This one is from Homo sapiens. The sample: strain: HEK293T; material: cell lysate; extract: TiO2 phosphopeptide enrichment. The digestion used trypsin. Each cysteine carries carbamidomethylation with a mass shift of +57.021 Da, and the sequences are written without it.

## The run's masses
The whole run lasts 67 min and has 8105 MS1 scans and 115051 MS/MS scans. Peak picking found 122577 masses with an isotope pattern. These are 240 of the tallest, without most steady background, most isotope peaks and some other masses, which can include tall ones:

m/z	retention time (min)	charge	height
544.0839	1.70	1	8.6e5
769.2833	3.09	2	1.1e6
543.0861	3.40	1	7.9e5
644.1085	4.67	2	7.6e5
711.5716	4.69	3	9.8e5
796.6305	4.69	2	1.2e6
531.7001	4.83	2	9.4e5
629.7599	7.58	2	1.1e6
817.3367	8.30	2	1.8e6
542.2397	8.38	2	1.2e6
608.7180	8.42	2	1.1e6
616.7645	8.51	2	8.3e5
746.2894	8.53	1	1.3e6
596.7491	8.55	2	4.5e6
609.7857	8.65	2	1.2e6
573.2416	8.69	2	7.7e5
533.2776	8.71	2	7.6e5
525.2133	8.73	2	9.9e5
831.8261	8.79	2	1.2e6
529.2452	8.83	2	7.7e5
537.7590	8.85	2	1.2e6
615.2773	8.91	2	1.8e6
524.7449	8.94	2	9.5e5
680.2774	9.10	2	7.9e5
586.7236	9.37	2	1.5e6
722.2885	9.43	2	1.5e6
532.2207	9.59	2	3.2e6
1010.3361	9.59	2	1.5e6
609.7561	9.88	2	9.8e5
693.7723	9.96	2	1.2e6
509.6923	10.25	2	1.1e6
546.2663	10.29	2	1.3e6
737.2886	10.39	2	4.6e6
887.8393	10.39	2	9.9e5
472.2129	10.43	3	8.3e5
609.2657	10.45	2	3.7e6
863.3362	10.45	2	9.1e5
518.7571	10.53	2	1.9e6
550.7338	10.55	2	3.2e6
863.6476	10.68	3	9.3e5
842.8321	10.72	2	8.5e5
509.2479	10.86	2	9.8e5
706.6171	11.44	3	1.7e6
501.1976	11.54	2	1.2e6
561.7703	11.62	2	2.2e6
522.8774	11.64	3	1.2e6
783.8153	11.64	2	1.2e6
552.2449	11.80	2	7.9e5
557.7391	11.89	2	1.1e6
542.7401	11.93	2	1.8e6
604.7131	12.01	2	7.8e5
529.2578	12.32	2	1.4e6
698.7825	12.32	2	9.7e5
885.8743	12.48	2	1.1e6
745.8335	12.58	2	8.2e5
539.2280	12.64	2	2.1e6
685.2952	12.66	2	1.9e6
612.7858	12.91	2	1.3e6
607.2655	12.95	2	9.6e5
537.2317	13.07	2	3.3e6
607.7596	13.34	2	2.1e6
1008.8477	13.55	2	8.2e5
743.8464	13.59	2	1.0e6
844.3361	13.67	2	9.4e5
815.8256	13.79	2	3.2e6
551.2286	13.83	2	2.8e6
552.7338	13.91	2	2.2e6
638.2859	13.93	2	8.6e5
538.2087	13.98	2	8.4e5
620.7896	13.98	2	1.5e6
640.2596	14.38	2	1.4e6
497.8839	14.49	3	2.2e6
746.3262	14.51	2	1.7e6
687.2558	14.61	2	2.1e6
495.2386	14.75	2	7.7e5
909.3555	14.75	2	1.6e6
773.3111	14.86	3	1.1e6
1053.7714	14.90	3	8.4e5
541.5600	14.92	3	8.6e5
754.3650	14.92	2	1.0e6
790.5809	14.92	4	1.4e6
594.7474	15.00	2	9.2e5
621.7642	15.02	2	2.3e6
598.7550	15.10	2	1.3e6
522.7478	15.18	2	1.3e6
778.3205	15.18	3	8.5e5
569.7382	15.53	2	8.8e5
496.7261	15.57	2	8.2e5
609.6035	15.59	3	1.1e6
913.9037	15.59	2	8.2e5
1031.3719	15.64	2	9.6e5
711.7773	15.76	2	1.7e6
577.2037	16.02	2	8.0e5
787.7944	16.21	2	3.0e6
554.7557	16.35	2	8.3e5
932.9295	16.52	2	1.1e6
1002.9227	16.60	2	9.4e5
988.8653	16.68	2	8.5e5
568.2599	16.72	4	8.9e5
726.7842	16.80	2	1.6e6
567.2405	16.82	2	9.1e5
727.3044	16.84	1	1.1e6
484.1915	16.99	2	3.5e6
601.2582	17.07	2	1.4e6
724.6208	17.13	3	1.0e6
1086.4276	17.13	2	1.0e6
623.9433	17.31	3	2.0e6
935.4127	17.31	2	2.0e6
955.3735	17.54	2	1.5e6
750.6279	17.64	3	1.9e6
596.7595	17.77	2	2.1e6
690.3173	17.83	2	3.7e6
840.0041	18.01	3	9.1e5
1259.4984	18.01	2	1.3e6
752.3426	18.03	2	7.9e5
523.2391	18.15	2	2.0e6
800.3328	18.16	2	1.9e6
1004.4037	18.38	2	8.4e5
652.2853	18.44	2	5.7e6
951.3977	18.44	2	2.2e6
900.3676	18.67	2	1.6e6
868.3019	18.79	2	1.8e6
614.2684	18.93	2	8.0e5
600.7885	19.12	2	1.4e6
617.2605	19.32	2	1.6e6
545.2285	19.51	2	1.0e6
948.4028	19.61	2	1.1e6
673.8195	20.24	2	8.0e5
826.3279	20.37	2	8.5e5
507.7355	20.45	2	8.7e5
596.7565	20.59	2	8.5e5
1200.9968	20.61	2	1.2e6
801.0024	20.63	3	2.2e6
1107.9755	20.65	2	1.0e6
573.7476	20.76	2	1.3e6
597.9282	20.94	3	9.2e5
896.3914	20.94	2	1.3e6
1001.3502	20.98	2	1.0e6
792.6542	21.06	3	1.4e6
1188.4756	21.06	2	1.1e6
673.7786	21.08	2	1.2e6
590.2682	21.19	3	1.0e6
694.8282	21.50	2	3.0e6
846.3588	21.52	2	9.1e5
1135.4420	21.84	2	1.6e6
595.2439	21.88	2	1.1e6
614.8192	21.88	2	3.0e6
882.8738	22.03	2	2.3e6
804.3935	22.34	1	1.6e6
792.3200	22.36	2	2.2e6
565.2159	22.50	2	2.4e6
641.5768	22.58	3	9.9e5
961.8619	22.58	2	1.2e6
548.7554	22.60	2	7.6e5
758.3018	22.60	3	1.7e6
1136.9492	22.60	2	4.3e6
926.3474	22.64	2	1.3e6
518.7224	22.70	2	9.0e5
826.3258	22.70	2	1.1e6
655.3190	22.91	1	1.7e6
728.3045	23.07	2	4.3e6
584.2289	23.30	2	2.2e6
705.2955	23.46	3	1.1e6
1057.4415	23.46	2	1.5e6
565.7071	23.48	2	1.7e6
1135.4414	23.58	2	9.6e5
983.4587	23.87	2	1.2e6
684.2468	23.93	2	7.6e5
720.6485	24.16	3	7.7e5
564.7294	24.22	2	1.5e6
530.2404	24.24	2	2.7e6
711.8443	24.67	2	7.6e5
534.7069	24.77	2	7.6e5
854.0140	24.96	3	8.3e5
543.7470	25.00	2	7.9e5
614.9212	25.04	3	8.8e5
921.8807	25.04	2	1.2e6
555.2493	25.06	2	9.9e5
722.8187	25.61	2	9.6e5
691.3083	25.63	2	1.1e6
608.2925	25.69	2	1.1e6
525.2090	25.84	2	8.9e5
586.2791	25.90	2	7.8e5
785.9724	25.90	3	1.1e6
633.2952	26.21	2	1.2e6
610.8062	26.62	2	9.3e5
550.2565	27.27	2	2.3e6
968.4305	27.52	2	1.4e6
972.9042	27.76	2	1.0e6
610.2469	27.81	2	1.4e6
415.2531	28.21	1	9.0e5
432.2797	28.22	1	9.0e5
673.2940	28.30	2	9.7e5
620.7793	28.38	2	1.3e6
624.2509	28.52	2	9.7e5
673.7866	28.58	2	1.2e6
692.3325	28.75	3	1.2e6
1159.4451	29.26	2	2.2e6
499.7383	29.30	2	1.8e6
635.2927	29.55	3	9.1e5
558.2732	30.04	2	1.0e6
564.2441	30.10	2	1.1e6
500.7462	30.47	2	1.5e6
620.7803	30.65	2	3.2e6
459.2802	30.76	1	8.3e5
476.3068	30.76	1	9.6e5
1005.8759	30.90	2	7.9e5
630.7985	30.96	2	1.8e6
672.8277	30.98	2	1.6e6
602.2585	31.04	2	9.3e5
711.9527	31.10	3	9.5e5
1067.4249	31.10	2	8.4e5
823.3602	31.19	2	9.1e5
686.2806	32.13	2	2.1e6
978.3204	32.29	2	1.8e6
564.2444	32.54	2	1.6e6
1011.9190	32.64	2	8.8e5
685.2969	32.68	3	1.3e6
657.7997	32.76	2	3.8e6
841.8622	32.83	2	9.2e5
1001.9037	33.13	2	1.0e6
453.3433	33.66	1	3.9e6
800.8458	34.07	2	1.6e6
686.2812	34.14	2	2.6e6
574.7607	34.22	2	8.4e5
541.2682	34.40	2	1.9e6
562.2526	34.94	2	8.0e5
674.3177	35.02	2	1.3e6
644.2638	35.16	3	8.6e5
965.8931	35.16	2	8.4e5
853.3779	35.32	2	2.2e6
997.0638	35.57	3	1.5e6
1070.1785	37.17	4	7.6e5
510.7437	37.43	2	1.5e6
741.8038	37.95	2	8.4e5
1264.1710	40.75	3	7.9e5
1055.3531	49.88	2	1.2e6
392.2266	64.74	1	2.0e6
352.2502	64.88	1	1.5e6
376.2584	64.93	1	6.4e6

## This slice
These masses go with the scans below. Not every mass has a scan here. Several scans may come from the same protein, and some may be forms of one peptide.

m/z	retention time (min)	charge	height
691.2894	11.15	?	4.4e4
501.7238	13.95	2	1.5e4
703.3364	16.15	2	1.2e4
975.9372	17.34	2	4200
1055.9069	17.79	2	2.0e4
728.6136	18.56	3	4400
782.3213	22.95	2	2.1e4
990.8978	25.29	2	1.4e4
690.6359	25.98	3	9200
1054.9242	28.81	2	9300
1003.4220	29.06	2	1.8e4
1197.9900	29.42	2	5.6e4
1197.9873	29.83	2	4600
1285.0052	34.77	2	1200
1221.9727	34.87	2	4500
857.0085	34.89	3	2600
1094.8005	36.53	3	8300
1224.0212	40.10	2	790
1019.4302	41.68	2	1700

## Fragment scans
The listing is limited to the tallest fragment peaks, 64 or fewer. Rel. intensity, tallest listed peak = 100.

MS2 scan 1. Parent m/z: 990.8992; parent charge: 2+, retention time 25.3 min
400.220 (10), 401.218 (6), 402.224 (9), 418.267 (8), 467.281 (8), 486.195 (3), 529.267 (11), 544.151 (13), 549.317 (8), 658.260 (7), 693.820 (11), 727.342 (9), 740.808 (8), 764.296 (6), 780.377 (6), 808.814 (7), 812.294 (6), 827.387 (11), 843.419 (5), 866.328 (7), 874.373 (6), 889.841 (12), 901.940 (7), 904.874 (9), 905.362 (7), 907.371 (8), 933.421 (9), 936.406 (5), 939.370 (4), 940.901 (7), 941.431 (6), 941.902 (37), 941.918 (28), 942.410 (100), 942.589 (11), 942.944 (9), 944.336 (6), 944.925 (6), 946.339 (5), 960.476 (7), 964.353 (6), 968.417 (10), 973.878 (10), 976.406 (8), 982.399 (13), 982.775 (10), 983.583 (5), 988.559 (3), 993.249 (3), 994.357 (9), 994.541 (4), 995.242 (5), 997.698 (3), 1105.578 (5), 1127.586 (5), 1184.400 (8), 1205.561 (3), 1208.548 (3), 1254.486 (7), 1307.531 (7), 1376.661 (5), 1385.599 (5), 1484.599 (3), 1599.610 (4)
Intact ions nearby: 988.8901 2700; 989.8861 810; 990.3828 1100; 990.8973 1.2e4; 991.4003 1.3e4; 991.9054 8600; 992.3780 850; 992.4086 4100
Peaks accounted for: 400.220 is b(4)-H3PO4 | 418.267 is y(4) | 780.377 is y(7)-NH3 | 866.328 is b(8)-H3PO4 | 889.841 is y(15)++ | 941.902 is precursor-H3PO4++ | 960.476 is y(8) | 982.399 is precursor-NH3++ | 1184.400 is b(10) | 1385.599 is y(13)-H3PO4
Putative IDs: {"TTKS[Phospho]PS[Phospho]DSGYSYETIGK": "about even, 40%", "TTKS[Phospho]PSDS[Phospho]GYSYETIGK": "less likely, 35%"}

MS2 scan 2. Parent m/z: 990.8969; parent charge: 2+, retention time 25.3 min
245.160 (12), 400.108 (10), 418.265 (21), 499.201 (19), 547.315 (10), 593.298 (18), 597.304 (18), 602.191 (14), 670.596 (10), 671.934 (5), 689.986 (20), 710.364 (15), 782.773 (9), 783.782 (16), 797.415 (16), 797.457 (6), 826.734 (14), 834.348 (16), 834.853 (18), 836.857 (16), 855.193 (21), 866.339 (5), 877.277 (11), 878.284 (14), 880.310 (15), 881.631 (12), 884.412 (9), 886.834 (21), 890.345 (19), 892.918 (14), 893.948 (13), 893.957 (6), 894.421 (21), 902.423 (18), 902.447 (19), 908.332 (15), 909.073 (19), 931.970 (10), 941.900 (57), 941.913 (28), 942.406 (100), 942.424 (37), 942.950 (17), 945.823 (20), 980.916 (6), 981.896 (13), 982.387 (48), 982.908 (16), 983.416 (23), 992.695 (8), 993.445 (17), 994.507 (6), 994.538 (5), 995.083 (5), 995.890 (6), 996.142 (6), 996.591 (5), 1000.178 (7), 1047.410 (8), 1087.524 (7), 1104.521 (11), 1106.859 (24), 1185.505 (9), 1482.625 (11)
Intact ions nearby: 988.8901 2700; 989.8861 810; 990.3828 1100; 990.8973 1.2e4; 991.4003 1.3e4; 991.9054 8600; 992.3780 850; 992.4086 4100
Peaks accounted for: 418.265 is y(4) | 547.315 is y(5) | 710.364 is y(6) | 797.415 is y(7) | 866.339 is b(8)-H3PO4 | 877.277 is b(7) | 941.913 is precursor-H3PO4++ | 981.896 is precursor-H2O++ | 982.387 is precursor-NH3++ | 1104.521 is y(10)
Putative IDs: {"T[Phospho]TKS[Phospho]PSDSGYSYETIGK": "about even, 60%", "TTKS[Phospho]PS[Phospho]DSGYSYETIGK": "less likely, 10%", "TT[Phospho]KS[Phospho]PSDSGYSYETIGK": "less likely, 10%"}

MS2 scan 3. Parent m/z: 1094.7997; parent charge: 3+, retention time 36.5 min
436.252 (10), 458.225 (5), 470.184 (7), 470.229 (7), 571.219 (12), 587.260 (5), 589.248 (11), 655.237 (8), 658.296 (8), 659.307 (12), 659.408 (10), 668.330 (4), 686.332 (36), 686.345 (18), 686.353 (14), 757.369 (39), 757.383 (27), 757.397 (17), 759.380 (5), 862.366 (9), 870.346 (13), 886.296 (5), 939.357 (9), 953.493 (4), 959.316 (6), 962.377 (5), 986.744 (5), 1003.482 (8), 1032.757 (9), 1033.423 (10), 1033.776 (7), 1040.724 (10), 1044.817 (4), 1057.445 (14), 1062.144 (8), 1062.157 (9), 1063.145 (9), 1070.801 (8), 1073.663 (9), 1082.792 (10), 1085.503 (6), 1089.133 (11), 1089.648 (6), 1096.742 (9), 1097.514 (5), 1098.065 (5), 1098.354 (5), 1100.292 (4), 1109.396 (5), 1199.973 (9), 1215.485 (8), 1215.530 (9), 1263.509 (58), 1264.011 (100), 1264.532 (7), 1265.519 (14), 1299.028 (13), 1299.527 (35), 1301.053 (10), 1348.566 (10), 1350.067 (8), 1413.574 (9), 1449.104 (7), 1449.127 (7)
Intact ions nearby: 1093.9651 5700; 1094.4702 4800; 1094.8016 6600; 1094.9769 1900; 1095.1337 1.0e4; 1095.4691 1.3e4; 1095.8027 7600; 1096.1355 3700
Peaks accounted for: 458.225 is b(5) | 470.229 is y(4)-H2O | 587.260 is b(6) | 655.237 is y(5) | 668.330 is b(7)-H2O | 686.332 is b(7) | 757.369 is b(8) | 886.296 is y(7) | 953.493 is b(10) | 1032.757 is y(27)+++ | 1033.423 is y(17)++ | 1062.144 is precursor-H3PO4+++ | 1089.133 is precursor-NH3+++ | 1263.509 is y(21)++ | 1264.011 is y(21)++ 13C | 1299.028 is y(22)++ | 1299.527 is y(22)++ 13C | 1348.566 is y(23)++
Putative IDs: {"VSAEAEVAPVS[Phospho]PEVTQEVVEEHCAS[Phospho]PEDK": "more likely than not, 80%", "VSAEAEVAPVSPEVT[Phospho]QEVVEEHCAS[Phospho]PEDK": "less likely, 10%"}

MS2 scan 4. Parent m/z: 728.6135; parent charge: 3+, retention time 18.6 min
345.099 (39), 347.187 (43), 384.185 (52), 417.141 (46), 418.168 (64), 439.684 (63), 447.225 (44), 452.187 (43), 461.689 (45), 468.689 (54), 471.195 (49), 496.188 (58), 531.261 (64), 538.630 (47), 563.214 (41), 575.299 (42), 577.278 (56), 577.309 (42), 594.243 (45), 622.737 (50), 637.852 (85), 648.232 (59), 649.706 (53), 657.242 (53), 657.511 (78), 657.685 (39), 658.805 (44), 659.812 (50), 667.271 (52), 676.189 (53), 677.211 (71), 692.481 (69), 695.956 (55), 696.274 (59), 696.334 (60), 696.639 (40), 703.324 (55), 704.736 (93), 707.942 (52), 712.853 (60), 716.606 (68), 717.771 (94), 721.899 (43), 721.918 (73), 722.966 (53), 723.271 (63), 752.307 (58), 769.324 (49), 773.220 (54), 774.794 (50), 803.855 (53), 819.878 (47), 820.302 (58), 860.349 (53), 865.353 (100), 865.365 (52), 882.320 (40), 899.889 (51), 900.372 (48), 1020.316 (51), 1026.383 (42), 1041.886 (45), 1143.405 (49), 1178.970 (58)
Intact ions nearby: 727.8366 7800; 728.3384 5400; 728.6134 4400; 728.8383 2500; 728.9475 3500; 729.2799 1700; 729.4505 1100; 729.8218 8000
Peaks accounted for: 347.187 is y(3) | 418.168 is b(7)-H2O++ | 461.689 is b(8)-H2O++ | 577.278 is y(5) | 622.737 is y(9)++ | 657.242 is y(10)-H2O++ | 695.956 is precursor-H3PO4+++ | 752.307 is b(6) | 900.372 is y(7) | 1041.886 is y(16)++ | 1143.405 is y(8)
Putative IDs: {"TTRT[Phospho]PDTSTY[Phospho]CYETAEK": "about even, 40%", "T[Phospho]TRTPDTSTY[Phospho]CYETAEK": "less likely, 10%", "TTRT[Phospho]PDTSTYCY[Phospho]ETAEK": "less likely, 5%", "TT[Phospho]RTPDTSTY[Phospho]CYETAEK": "less likely, 5%"}

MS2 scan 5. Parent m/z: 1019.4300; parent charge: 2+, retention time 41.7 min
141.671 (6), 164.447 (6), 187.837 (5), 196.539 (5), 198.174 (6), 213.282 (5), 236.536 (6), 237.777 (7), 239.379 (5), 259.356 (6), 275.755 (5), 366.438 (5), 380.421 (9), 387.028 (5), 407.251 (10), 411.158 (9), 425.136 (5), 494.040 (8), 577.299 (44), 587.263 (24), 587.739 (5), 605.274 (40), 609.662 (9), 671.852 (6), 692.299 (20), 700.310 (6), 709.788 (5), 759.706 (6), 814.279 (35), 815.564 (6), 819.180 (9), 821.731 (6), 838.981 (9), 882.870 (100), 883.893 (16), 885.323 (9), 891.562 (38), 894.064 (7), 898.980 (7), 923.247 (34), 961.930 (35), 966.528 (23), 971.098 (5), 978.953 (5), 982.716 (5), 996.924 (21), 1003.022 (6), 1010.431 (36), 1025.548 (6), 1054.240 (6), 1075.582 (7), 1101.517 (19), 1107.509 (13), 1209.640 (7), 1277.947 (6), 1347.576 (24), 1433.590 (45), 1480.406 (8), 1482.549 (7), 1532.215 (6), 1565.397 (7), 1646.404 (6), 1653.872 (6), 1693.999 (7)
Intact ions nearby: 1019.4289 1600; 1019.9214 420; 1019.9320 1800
Peaks accounted for: 411.158 is y(3) | 587.263 is b(5)-H2O | 605.274 is b(5) | 692.299 is b(6) | 882.870 is y(16)++ | 1010.431 is precursor-H2O++ | 1101.517 is y(11)-H3PO4 | 1433.590 is y(13)
Putative IDs: {"WSPAYSFSSDSPLDSS[Phospho]PK": "more likely than not, 75%", "WSPAYSFSSDSPLDS[Phospho]SPK": "less likely, 10%"}

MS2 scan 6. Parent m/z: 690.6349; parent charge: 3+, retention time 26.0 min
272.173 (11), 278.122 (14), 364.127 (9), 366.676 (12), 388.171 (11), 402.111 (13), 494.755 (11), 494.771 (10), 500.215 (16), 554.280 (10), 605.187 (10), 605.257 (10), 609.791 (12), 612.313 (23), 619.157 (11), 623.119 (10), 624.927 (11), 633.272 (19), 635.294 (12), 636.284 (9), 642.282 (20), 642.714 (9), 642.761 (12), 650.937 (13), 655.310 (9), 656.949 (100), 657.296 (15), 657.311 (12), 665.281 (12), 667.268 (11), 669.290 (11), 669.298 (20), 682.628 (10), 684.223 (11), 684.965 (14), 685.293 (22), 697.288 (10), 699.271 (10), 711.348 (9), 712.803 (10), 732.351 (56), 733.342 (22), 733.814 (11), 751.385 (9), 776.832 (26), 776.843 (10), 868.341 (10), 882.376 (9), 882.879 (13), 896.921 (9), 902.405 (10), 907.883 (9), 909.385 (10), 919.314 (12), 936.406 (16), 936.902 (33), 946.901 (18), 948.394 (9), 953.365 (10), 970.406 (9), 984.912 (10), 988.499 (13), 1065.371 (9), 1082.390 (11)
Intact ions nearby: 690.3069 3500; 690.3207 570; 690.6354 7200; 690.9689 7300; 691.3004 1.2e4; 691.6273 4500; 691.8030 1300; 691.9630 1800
Peaks accounted for: 366.676 is y(6)++ | 494.755 is y(8)++ | 500.215 is b(5)-H2O | 605.257 is b(6) | 635.294 is y(5) | 656.949 is y(16)+++ | 684.965 is precursor-NH3+++ | 732.351 is y(6) | 776.843 is y(12)++ | 907.883 is y(14)++ | 919.314 is b(8) | 936.406 is y(15)++ | 936.902 is y(15)++ 13C | 948.394 is b(16)++ | 984.912 is y(16)++ | 988.499 is y(8) | 1082.390 is b(9)
Putative IDs: {"TPGDFSY[Phospho]AYQKPEETTR": "highly likely, 85%", "TPGDFSYAY[Phospho]QKPEETTR": "less likely, 15%"}

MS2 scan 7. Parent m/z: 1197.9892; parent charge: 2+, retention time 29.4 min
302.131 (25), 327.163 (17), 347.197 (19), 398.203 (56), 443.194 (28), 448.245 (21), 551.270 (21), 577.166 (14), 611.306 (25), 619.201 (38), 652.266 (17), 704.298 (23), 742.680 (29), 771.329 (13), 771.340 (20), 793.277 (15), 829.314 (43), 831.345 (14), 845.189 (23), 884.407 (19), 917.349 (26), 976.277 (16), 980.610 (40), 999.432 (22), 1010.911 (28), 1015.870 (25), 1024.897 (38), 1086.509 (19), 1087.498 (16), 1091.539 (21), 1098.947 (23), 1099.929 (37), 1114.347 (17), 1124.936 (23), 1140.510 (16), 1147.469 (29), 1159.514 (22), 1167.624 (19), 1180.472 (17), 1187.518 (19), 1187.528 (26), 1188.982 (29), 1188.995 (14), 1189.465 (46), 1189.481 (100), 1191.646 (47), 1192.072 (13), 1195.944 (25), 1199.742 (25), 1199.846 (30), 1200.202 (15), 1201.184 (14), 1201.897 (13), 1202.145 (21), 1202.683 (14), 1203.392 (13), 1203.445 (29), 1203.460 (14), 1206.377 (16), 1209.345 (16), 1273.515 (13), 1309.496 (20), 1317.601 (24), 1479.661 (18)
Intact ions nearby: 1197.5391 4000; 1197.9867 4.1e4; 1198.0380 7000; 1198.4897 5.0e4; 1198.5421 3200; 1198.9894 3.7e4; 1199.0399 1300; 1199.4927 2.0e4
Peaks accounted for: 327.163 is b(3) | 347.197 is y(3) | 398.203 is b(4) | 448.245 is y(4) | 611.306 is y(5) | 771.329 is y(6) | 829.314 is b(7) | 884.407 is y(7) | 999.432 is y(8) | 1098.947 is y(18)++ | 1147.469 is y(19)++ | 1187.528 is y(10) | 1188.982 is precursor-H2O++ | 1189.481 is precursor-NH3++ | 1309.496 is b(11)
Putative IDs: {"TPQASTY[Phospho]SYETSDLCYTAEK": "highly likely, 90%", "TPQASTYSY[Phospho]ETSDLCYTAEK": "less likely, 5%"}

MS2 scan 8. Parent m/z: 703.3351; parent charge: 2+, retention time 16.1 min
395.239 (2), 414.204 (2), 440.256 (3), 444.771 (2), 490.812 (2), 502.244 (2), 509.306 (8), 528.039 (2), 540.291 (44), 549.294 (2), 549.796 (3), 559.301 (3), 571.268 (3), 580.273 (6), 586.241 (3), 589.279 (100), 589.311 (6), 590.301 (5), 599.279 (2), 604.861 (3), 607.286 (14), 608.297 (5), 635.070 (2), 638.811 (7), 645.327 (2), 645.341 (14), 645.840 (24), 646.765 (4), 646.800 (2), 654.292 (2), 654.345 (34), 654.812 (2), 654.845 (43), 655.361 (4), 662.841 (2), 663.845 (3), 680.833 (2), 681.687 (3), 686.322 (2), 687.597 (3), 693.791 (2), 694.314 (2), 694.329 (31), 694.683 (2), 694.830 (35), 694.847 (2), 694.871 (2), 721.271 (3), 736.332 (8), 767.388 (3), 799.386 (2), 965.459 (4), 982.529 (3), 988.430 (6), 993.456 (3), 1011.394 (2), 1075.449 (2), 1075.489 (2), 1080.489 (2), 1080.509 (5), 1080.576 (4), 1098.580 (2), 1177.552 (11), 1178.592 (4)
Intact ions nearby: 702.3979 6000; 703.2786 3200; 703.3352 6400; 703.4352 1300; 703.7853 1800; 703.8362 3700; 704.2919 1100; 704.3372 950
Peaks accounted for: 509.306 is y(5)-H3PO4 | 540.291 is y(10)-H3PO4++ | 580.273 is y(10)-H2O++ | 589.279 is y(10)++ | 607.286 is y(5) | 638.811 is y(11)++ | 654.345 is precursor-H3PO4++ | 654.845 is precursor-H3PO4++ 13C | 694.329 is precursor-H2O++ | 694.830 is precursor-NH3++ | 736.332 is y(6) | 767.388 is y(7)-H3PO4 | 799.386 is b(7) | 965.459 is b(9)-H3PO4 | 982.529 is y(9)-H3PO4 | 993.456 is y(8) | 1080.489 is y(9) | 1177.552 is y(10)
Putative IDs: {"EVPSKEEPS[Phospho]PVK": "almost certain, 99%"}

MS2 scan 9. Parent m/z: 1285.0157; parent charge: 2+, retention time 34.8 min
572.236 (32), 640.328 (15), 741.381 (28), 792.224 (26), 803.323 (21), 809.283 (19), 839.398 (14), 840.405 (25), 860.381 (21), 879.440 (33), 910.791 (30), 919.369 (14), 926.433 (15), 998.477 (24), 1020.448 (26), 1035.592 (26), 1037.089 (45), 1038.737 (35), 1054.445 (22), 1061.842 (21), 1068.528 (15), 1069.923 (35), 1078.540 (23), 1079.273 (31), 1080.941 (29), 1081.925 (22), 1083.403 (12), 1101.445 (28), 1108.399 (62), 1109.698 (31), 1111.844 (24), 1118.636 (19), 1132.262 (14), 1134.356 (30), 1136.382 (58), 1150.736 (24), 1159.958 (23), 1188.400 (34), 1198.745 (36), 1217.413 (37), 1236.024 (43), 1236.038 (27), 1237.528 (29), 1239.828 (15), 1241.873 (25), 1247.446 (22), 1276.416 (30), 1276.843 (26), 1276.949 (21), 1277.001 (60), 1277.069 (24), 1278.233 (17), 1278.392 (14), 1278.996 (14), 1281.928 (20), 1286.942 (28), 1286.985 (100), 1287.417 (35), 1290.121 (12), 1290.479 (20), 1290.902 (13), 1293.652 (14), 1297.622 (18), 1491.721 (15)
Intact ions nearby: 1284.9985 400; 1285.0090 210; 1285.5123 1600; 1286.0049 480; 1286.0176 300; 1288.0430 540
Peaks accounted for: 839.398 is y(7) | 926.433 is y(8) | 1068.528 is y(10) | 1079.273 is b(9) | 1236.024 is precursor-H3PO4++
Putative IDs: {"T[Phospho]ATCHSSSS[Phospho]PPIDAASAEPYGFR": "less likely, 10%", "TATCHS[Phospho]SSS[Phospho]PPIDAASAEPYGFR": "less likely, 10%", "T[Phospho]ATCHS[Phospho]SSSPPIDAASAEPYGFR": "less likely, 5%", "T[Phospho]ATCHSSS[Phospho]SPPIDAASAEPYGFR": "less likely, 5%"}

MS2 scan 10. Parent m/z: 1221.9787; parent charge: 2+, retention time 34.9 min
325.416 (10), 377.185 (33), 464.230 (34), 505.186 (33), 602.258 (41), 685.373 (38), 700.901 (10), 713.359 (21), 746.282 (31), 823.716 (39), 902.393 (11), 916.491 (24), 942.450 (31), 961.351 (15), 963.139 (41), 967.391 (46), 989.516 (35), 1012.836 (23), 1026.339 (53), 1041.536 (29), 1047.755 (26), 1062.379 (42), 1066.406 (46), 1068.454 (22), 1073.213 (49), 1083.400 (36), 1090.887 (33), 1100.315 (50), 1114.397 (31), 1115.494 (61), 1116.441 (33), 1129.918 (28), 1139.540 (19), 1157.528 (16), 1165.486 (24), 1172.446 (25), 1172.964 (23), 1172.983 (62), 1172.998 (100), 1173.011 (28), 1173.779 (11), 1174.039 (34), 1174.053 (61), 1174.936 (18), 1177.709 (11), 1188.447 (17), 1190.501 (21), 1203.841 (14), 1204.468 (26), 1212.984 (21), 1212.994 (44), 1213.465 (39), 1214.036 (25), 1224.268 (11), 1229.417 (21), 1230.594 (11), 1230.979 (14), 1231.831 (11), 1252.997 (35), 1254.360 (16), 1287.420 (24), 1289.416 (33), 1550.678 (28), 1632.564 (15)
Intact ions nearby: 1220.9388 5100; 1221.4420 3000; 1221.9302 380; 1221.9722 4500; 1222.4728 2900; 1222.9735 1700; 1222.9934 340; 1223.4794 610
Peaks accounted for: 464.230 is y(3) | 942.450 is b(8) | 961.351 is y(7) | 1062.379 is y(8) | 1116.441 is y(19)-H3PO4++ | 1129.918 is y(18)++ | 1139.540 is b(10)-H2O | 1157.528 is b(10) | 1172.983 is precursor-H3PO4++ | 1188.447 is y(10)-H3PO4 | 1212.984 is precursor-H2O++ | 1213.465 is precursor-NH3++ | 1229.417 is y(9)
Putative IDs: {"IAELEEEQSQGS[Phospho]TTNS[Phospho]DWMK": "about even, 50%", "IAELEEEQSQGST[Phospho]TNS[Phospho]DWMK": "less likely, 20%", "IAELEEEQSQGS[Phospho]TT[Phospho]NSDWMK": "less likely, 5%", "IAELEEEQSQGSTT[Phospho]NS[Phospho]DWMK": "less likely, 5%"}

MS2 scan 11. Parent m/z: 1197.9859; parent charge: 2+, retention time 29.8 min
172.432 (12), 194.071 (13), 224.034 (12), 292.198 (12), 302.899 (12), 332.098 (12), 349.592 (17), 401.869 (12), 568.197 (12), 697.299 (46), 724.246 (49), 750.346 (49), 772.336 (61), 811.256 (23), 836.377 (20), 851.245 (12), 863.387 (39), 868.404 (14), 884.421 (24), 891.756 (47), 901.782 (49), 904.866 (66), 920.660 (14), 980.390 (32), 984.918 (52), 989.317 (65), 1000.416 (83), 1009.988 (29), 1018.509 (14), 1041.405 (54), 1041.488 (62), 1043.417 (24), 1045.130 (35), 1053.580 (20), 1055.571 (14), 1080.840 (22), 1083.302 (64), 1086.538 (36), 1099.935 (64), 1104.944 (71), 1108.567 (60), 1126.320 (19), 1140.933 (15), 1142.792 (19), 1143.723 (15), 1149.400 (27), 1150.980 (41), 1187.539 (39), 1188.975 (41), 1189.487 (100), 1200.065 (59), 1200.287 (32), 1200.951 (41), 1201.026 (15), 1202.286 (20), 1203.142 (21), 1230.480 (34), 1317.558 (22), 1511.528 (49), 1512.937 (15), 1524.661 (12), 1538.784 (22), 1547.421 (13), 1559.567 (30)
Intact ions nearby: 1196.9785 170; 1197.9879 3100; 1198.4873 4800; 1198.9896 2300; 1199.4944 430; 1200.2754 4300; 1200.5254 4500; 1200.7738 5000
Peaks accounted for: 836.377 is b(8) | 884.421 is y(7) | 1187.539 is y(10) | 1188.975 is precursor-H2O++ | 1189.487 is precursor-NH3++ | 1511.528 is b(13) | 1559.567 is y(12)
Putative IDs: {"TPQASTYSY[Phospho]ETSDLCYTAEK": "about even, 50%", "TPQASTY[Phospho]SYETSDLCYTAEK": "less likely, 5%"}

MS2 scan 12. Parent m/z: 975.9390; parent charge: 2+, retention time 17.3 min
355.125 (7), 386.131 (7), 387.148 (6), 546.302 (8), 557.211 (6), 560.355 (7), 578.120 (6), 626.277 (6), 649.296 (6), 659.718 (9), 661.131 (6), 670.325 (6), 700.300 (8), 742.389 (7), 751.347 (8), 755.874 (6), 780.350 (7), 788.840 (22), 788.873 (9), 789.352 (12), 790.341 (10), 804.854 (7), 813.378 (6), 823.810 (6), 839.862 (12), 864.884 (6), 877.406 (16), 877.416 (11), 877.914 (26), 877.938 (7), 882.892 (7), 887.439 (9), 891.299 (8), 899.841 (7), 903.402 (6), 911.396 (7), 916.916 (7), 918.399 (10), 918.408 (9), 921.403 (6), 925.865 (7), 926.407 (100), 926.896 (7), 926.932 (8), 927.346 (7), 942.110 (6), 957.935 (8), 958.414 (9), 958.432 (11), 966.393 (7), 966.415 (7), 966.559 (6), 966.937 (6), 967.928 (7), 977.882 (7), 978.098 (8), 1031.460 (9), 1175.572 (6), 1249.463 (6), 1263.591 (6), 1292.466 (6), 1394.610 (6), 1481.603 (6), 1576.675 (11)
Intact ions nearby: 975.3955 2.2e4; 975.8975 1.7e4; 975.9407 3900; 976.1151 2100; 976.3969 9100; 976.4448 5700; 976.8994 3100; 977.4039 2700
Peaks accounted for: 546.302 is y(6) | 788.840 is y(17)++ | 903.402 is b(10) | 966.937 is precursor-H2O++ | 1031.460 is b(11) | 1576.675 is y(17)
Putative IDs: {"SVSTPSEAGSQDSGDGAVGSR": "highly likely, 90%"}

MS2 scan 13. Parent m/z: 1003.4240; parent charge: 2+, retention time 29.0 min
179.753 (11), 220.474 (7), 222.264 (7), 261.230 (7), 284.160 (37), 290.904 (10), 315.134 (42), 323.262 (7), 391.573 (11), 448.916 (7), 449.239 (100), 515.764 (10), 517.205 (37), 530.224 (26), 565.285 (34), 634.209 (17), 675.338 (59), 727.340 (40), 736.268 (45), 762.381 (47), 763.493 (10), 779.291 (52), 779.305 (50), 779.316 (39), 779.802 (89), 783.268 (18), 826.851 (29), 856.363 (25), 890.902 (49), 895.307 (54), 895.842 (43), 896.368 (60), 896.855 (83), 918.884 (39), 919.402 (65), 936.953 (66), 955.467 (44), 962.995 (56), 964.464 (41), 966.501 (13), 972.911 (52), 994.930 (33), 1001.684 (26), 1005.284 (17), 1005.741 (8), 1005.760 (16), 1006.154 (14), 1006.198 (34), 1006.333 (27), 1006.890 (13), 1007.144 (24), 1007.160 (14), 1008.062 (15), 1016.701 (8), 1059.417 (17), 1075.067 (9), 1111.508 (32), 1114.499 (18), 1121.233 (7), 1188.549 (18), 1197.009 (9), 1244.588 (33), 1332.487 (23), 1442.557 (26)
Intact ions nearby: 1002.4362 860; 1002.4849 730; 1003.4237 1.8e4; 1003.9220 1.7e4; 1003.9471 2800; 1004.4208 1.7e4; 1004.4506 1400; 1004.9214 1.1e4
Peaks accounted for: 284.160 is b(3)-H2O | 449.239 is b(4) | 565.285 is y(5) | 675.338 is b(6) | 762.381 is b(7) | 779.305 is y(13)++ | 779.802 is y(13)++ 13C | 896.368 is y(15)++ | 1111.508 is b(10) | 1442.557 is y(12)-H2O
Putative IDs: {"ITSFPESEGYSY[Phospho]ETSTK": "about even, 60%", "ITSFPESEGY[Phospho]SYETSTK": "less likely, 25%"}

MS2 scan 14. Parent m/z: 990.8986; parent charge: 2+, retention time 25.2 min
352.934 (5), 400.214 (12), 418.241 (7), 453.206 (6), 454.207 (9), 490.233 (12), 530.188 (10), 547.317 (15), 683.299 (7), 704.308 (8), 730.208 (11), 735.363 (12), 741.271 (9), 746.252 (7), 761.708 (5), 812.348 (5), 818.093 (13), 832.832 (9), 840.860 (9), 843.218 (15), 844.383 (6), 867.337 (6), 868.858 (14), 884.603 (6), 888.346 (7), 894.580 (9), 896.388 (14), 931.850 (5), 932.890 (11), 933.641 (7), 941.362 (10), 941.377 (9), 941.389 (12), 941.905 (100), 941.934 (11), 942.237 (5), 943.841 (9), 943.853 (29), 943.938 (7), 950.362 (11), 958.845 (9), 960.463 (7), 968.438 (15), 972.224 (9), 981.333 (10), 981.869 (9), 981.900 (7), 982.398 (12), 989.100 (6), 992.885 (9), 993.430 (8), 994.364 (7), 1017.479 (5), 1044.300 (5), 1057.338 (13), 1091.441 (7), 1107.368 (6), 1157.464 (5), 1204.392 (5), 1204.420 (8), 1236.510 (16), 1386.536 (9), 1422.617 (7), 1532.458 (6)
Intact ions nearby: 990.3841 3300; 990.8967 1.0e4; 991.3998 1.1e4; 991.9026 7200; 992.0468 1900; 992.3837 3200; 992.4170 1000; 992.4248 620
Peaks accounted for: 400.214 is b(4)-H3PO4 | 547.317 is y(5) | 840.860 is y(15)-H3PO4++ | 868.858 is b(16)-H3PO4++ | 931.850 is y(16)-NH3++ | 941.362 is b(9) | 941.905 is precursor-H3PO4++ | 981.900 is precursor-H2O++ | 982.398 is precursor-NH3++ | 1386.536 is y(12)
Putative IDs: {"TTKS[Phospho]PSDSGY[Phospho]SYETIGK": "less likely, 25%", "TTKS[Phospho]PS[Phospho]DSGYSYETIGK": "less likely, 25%", "TTKS[Phospho]PSDS[Phospho]GYSYETIGK": "less likely, 20%", "TTKS[Phospho]PSDSGYSY[Phospho]ETIGK": "less likely, 10%"}

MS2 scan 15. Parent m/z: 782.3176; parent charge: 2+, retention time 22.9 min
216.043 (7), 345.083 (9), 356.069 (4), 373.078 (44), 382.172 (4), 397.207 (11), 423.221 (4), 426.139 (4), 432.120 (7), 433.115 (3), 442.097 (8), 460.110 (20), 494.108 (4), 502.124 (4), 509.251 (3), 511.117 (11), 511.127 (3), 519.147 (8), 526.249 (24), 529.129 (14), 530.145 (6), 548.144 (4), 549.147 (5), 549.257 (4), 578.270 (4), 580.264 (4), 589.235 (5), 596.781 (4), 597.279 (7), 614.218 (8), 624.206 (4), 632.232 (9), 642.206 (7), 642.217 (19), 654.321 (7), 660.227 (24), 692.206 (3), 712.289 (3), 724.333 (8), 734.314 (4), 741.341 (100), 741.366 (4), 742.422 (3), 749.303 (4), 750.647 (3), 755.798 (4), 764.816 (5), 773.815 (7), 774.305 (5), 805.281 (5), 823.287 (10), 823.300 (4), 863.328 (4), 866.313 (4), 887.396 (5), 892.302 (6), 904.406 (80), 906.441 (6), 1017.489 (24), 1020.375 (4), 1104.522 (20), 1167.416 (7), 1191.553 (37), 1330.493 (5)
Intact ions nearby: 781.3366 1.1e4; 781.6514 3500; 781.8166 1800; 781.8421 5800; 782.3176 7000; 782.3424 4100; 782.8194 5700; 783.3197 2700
Peaks accounted for: 216.043 is a(1) | 345.083 is a(2) | 373.078 is b(2) | 397.207 is y(3) | 432.120 is a(3) | 442.097 is b(3)-H2O | 460.110 is b(3) | 509.251 is y(8)++ | 526.249 is y(4) | 529.129 is b(4)-H2O | 632.232 is a(5) | 642.217 is b(5)-H2O | 654.321 is y(5) | 660.227 is b(5) | 741.341 is y(6) | 773.815 is precursor-NH3++ | 805.281 is b(6)-H2O | 823.287 is b(6) | 892.302 is b(7)-H2O | 904.406 is y(7) | 1017.489 is y(8) | 1020.375 is b(8)-H2O | 1104.522 is y(9) | 1167.416 is b(9) | 1191.553 is y(10) | 1330.493 is b(10)
Putative IDs: {"Y[Phospho]ESSLYSQEYSK": "almost certain, 99%"}

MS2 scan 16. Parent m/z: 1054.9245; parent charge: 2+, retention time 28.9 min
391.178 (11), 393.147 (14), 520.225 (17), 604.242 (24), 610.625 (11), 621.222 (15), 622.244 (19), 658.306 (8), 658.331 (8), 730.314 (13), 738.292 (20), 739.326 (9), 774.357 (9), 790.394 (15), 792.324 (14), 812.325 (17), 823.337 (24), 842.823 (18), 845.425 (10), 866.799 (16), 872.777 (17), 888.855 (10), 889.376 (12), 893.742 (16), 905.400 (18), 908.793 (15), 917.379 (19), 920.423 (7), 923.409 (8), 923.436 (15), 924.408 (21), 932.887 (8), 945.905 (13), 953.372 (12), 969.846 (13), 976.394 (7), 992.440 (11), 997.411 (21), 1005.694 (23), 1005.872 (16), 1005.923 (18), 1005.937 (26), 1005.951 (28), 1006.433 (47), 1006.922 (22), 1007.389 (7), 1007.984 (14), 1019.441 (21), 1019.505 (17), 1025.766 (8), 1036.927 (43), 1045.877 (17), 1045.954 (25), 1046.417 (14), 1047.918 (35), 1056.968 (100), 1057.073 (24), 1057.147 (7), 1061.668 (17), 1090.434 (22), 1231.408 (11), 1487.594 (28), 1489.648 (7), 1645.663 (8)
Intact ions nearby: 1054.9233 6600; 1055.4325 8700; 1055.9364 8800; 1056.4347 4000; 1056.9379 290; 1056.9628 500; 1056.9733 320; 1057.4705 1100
Peaks accounted for: 391.178 is y(3) | 393.147 is b(3) | 520.225 is y(4) | 604.242 is b(6)-H2O | 622.244 is b(6) | 738.292 is y(6) | 774.357 is y(15)-H3PO4++ | 792.324 is b(8)-H2O | 823.337 is y(15)++ | 905.400 is b(9)-H2O | 923.409 is b(9) | 992.440 is b(10)-H3PO4 | 997.411 is y(18)++ | 1005.937 is precursor-H3PO4++ | 1006.433 is precursor-H3PO4++ 13C | 1019.441 is y(9) | 1046.417 is precursor-NH3++ | 1487.594 is y(13) | 1645.663 is y(15)
Putative IDs: {"DYNASASTIS[Phospho]PPSSMEEDK": "almost certain, 98%"}

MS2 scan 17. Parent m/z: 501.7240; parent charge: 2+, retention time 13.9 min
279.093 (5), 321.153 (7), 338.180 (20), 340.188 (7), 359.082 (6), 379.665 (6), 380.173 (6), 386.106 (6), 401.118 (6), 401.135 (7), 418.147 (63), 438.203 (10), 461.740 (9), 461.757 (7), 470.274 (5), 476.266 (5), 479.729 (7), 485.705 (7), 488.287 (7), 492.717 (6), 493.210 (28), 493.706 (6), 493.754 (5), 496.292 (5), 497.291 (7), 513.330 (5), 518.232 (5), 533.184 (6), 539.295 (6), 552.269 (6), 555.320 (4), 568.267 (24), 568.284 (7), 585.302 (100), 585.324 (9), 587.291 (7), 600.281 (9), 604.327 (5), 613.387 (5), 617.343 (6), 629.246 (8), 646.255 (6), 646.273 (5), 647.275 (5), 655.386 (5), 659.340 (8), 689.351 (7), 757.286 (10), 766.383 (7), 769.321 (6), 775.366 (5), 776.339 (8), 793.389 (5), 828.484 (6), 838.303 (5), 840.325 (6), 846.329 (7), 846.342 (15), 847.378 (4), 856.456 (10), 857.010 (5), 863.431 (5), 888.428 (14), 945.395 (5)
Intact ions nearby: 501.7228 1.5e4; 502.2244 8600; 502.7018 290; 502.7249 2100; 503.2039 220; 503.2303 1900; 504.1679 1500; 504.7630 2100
Peaks accounted for: 401.118 is y(2)-NH3 | 418.147 is y(2) | 470.274 is b(4) | 492.717 is precursor-H2O++ | 493.210 is precursor-NH3++ | 533.184 is y(3) | 568.267 is b(5)-NH3 | 585.302 is b(5) | 646.255 is y(4) | 757.286 is y(5)-H2O | 846.342 is y(6)
Putative IDs: {"RAELDY[Phospho]R": "highly likely, 95%"}

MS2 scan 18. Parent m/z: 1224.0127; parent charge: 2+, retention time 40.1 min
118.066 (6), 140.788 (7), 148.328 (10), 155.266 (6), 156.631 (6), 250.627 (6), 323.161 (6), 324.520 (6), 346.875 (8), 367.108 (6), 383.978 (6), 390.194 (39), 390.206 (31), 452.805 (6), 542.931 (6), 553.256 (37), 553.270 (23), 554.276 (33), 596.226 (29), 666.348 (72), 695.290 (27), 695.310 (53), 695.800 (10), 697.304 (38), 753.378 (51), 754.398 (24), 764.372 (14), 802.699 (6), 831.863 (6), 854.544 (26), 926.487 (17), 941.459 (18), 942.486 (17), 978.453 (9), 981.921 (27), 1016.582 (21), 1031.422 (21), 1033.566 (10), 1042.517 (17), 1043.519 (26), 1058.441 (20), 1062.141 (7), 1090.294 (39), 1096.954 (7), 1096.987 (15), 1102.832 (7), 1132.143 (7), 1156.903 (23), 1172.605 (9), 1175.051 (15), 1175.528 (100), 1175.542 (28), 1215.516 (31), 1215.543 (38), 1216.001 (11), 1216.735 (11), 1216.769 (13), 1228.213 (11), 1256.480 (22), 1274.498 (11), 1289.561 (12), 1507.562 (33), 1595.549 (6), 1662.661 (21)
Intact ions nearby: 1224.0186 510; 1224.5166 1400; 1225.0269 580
Peaks accounted for: 390.194 is y(3) | 553.256 is y(4) | 596.226 is b(6) | 666.348 is y(5) | 695.290 is b(7) | 695.310 is y(12)++ | 753.378 is y(6) | 941.459 is y(8) | 981.921 is y(17)-NH3++ | 1042.517 is y(9) | 1175.051 is precursor-H3PO4++ | 1215.516 is precursor-NH3++ | 1256.480 is b(12)-H2O | 1274.498 is b(12)
Putative IDs: {"[Gln->pyro-Glu]-QGSPDQVS[Phospho]PVSEMTSTSLYQDK": "about even, 60%", "[Gln->pyro-Glu]-QGSPDQVSPVS[Phospho]EMTSTSLYQDK": "less likely, 30%"}

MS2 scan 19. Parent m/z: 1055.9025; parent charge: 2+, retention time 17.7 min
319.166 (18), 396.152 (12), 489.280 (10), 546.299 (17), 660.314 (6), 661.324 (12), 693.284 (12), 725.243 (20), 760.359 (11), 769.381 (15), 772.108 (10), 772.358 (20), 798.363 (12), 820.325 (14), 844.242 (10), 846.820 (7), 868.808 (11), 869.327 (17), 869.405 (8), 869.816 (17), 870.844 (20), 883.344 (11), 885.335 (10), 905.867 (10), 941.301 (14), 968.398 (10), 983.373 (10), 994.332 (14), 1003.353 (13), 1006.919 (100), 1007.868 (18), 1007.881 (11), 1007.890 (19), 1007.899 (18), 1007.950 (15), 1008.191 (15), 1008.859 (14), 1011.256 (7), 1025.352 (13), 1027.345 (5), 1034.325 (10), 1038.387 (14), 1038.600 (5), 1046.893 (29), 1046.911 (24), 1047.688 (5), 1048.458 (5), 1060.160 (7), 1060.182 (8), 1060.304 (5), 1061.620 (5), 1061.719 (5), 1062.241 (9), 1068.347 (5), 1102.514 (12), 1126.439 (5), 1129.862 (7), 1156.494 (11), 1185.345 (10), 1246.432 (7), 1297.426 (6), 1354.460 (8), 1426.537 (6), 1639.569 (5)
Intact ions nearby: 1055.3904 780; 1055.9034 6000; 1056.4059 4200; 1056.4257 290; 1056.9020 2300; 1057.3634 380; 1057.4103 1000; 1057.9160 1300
Peaks accounted for: 489.280 is y(5) | 546.299 is y(6) | 661.324 is y(7) | 798.363 is b(9)-H2O | 868.808 is y(17)++ | 885.335 is y(9) | 983.373 is b(10) | 1006.919 is precursor-H3PO4++ | 1046.893 is precursor-H2O++ | 1639.569 is y(16)
Putative IDs: {"SVSTPSEAGS[Phospho]QDS[Phospho]GDGAVGSR": "about even, 50%", "SVSTPS[Phospho]EAGSQDS[Phospho]GDGAVGSR": "less likely, 25%", "SVSTPS[Phospho]EAGS[Phospho]QDSGDGAVGSR": "less likely, 10%"}

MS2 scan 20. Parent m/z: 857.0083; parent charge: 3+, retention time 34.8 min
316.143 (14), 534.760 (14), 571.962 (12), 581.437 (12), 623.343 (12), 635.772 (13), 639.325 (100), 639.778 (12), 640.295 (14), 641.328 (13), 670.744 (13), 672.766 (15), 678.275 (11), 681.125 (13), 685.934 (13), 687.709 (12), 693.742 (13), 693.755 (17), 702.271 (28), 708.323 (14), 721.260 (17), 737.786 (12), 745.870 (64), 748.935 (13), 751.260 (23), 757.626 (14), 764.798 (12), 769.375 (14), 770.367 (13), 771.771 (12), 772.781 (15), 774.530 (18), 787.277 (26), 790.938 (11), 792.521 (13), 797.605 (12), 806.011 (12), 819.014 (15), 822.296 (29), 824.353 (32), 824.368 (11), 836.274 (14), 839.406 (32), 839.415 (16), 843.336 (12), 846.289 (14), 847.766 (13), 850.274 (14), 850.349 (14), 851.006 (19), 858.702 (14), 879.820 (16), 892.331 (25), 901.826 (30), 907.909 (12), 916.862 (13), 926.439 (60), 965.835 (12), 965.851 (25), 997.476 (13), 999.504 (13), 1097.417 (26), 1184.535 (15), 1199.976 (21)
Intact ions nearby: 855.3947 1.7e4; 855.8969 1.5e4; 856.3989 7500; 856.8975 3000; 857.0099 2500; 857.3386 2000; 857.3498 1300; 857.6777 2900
Peaks accounted for: 534.760 is y(10)++ | 639.325 is y(5) | 693.742 is b(12)++ | 702.271 is b(13)-H3PO4++ | 737.786 is b(14)-H3PO4++ | 745.870 is y(14)++ | 751.260 is b(13)++ | 822.296 is b(15)++ | 824.353 is precursor-H3PO4+++ | 839.406 is y(7) | 851.006 is precursor-H2O+++ | 892.331 is b(17)-H2O++ | 916.862 is b(18)-H3PO4++ | 926.439 is y(8) | 965.851 is b(18)++ | 997.476 is y(9)
Putative IDs: {"TATCHS[Phospho]SSS[Phospho]PPIDAASAEPYGFR": "less likely, 15%", "TATCHSS[Phospho]SS[Phospho]PPIDAASAEPYGFR": "less likely, 15%", "T[Phospho]ATCHSSSS[Phospho]PPIDAASAEPYGFR": "less likely, 10%", "TATCHSSS[Phospho]S[Phospho]PPIDAASAEPYGFR": "less likely, 5%"}

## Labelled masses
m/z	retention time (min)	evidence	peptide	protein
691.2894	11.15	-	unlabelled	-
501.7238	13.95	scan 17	RAELDY[Phospho]R	TBCE
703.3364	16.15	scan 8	EVPSKEEPS[Phospho]PVK	MAP1B
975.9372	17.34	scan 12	SVSTPSEAGSQDSGDGAVGSR	DYNC1I2
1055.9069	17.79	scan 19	SVSTPSEAGS[Phospho]QDS[Phospho]GDGAVGSR (site uncertain)	DYNC1I2
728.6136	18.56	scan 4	TTRT[Phospho]PDTSTY[Phospho]CYETAEK (only a guess)	MAP1B, if the peptide is right
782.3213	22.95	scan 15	Y[Phospho]ESSLYSQEYSK	MAP1B
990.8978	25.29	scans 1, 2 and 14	T[Phospho]TKS[Phospho]PSDSGYSYETIGK (site uncertain)	MAP1B
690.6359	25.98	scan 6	TPGDFSY[Phospho]AYQKPEETTR (site uncertain)	MAP1B
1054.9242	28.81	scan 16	DYNASASTIS[Phospho]PPSSMEEDK	MAP1B
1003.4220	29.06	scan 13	ITSFPESEGYSY[Phospho]ETSTK (site uncertain)	MAP1B
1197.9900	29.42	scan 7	TPQASTY[Phospho]SYETSDLCYTAEK (site uncertain)	MAP1B
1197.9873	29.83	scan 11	TPQASTYSY[Phospho]ETSDLCYTAEK (only a guess)	MAP1B, if the peptide is right
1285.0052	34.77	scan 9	T[Phospho]ATCHSSSS[Phospho]PPIDAASAEPYGFR (only a guess)	MAP1B, if the peptide is right
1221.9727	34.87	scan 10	IAELEEEQSQGS[Phospho]TTNS[Phospho]DWMK (only a guess)	MAP1B, if the peptide is right
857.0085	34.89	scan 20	TATCHS[Phospho]SSS[Phospho]PPIDAASAEPYGFR (only a guess)	MAP1B, if the peptide is right
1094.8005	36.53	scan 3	VSAEAEVAPVS[Phospho]PEVTQEVVEEHCAS[Phospho]PEDK (site uncertain)	MAP1B
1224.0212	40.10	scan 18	[Gln->pyro-Glu]-QGSPDQVS[Phospho]PVSEMTSTSLYQDK (site uncertain)	MAP1B
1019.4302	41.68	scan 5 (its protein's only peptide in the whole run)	WSPAYSFSSDSPLDSS[Phospho]PK (site uncertain)	DAGLB (rests on one peptide)

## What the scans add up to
- Scans 2, 3, 6, 7, 8, 13, 15, 16 and 18: 9 peptides of Microtubule-associated protein 1B (MAP1B, P46821). These scans cover residues 606-617, 1165-1176, 1199-1217, 1288-1316, 1436-1457, 1864-1880, 1912-1928, 2014-2030 and 2051-2070 of its 2468 residues. Scans 1, 4, 9, 10, 11, 14 and 20 may belong here too.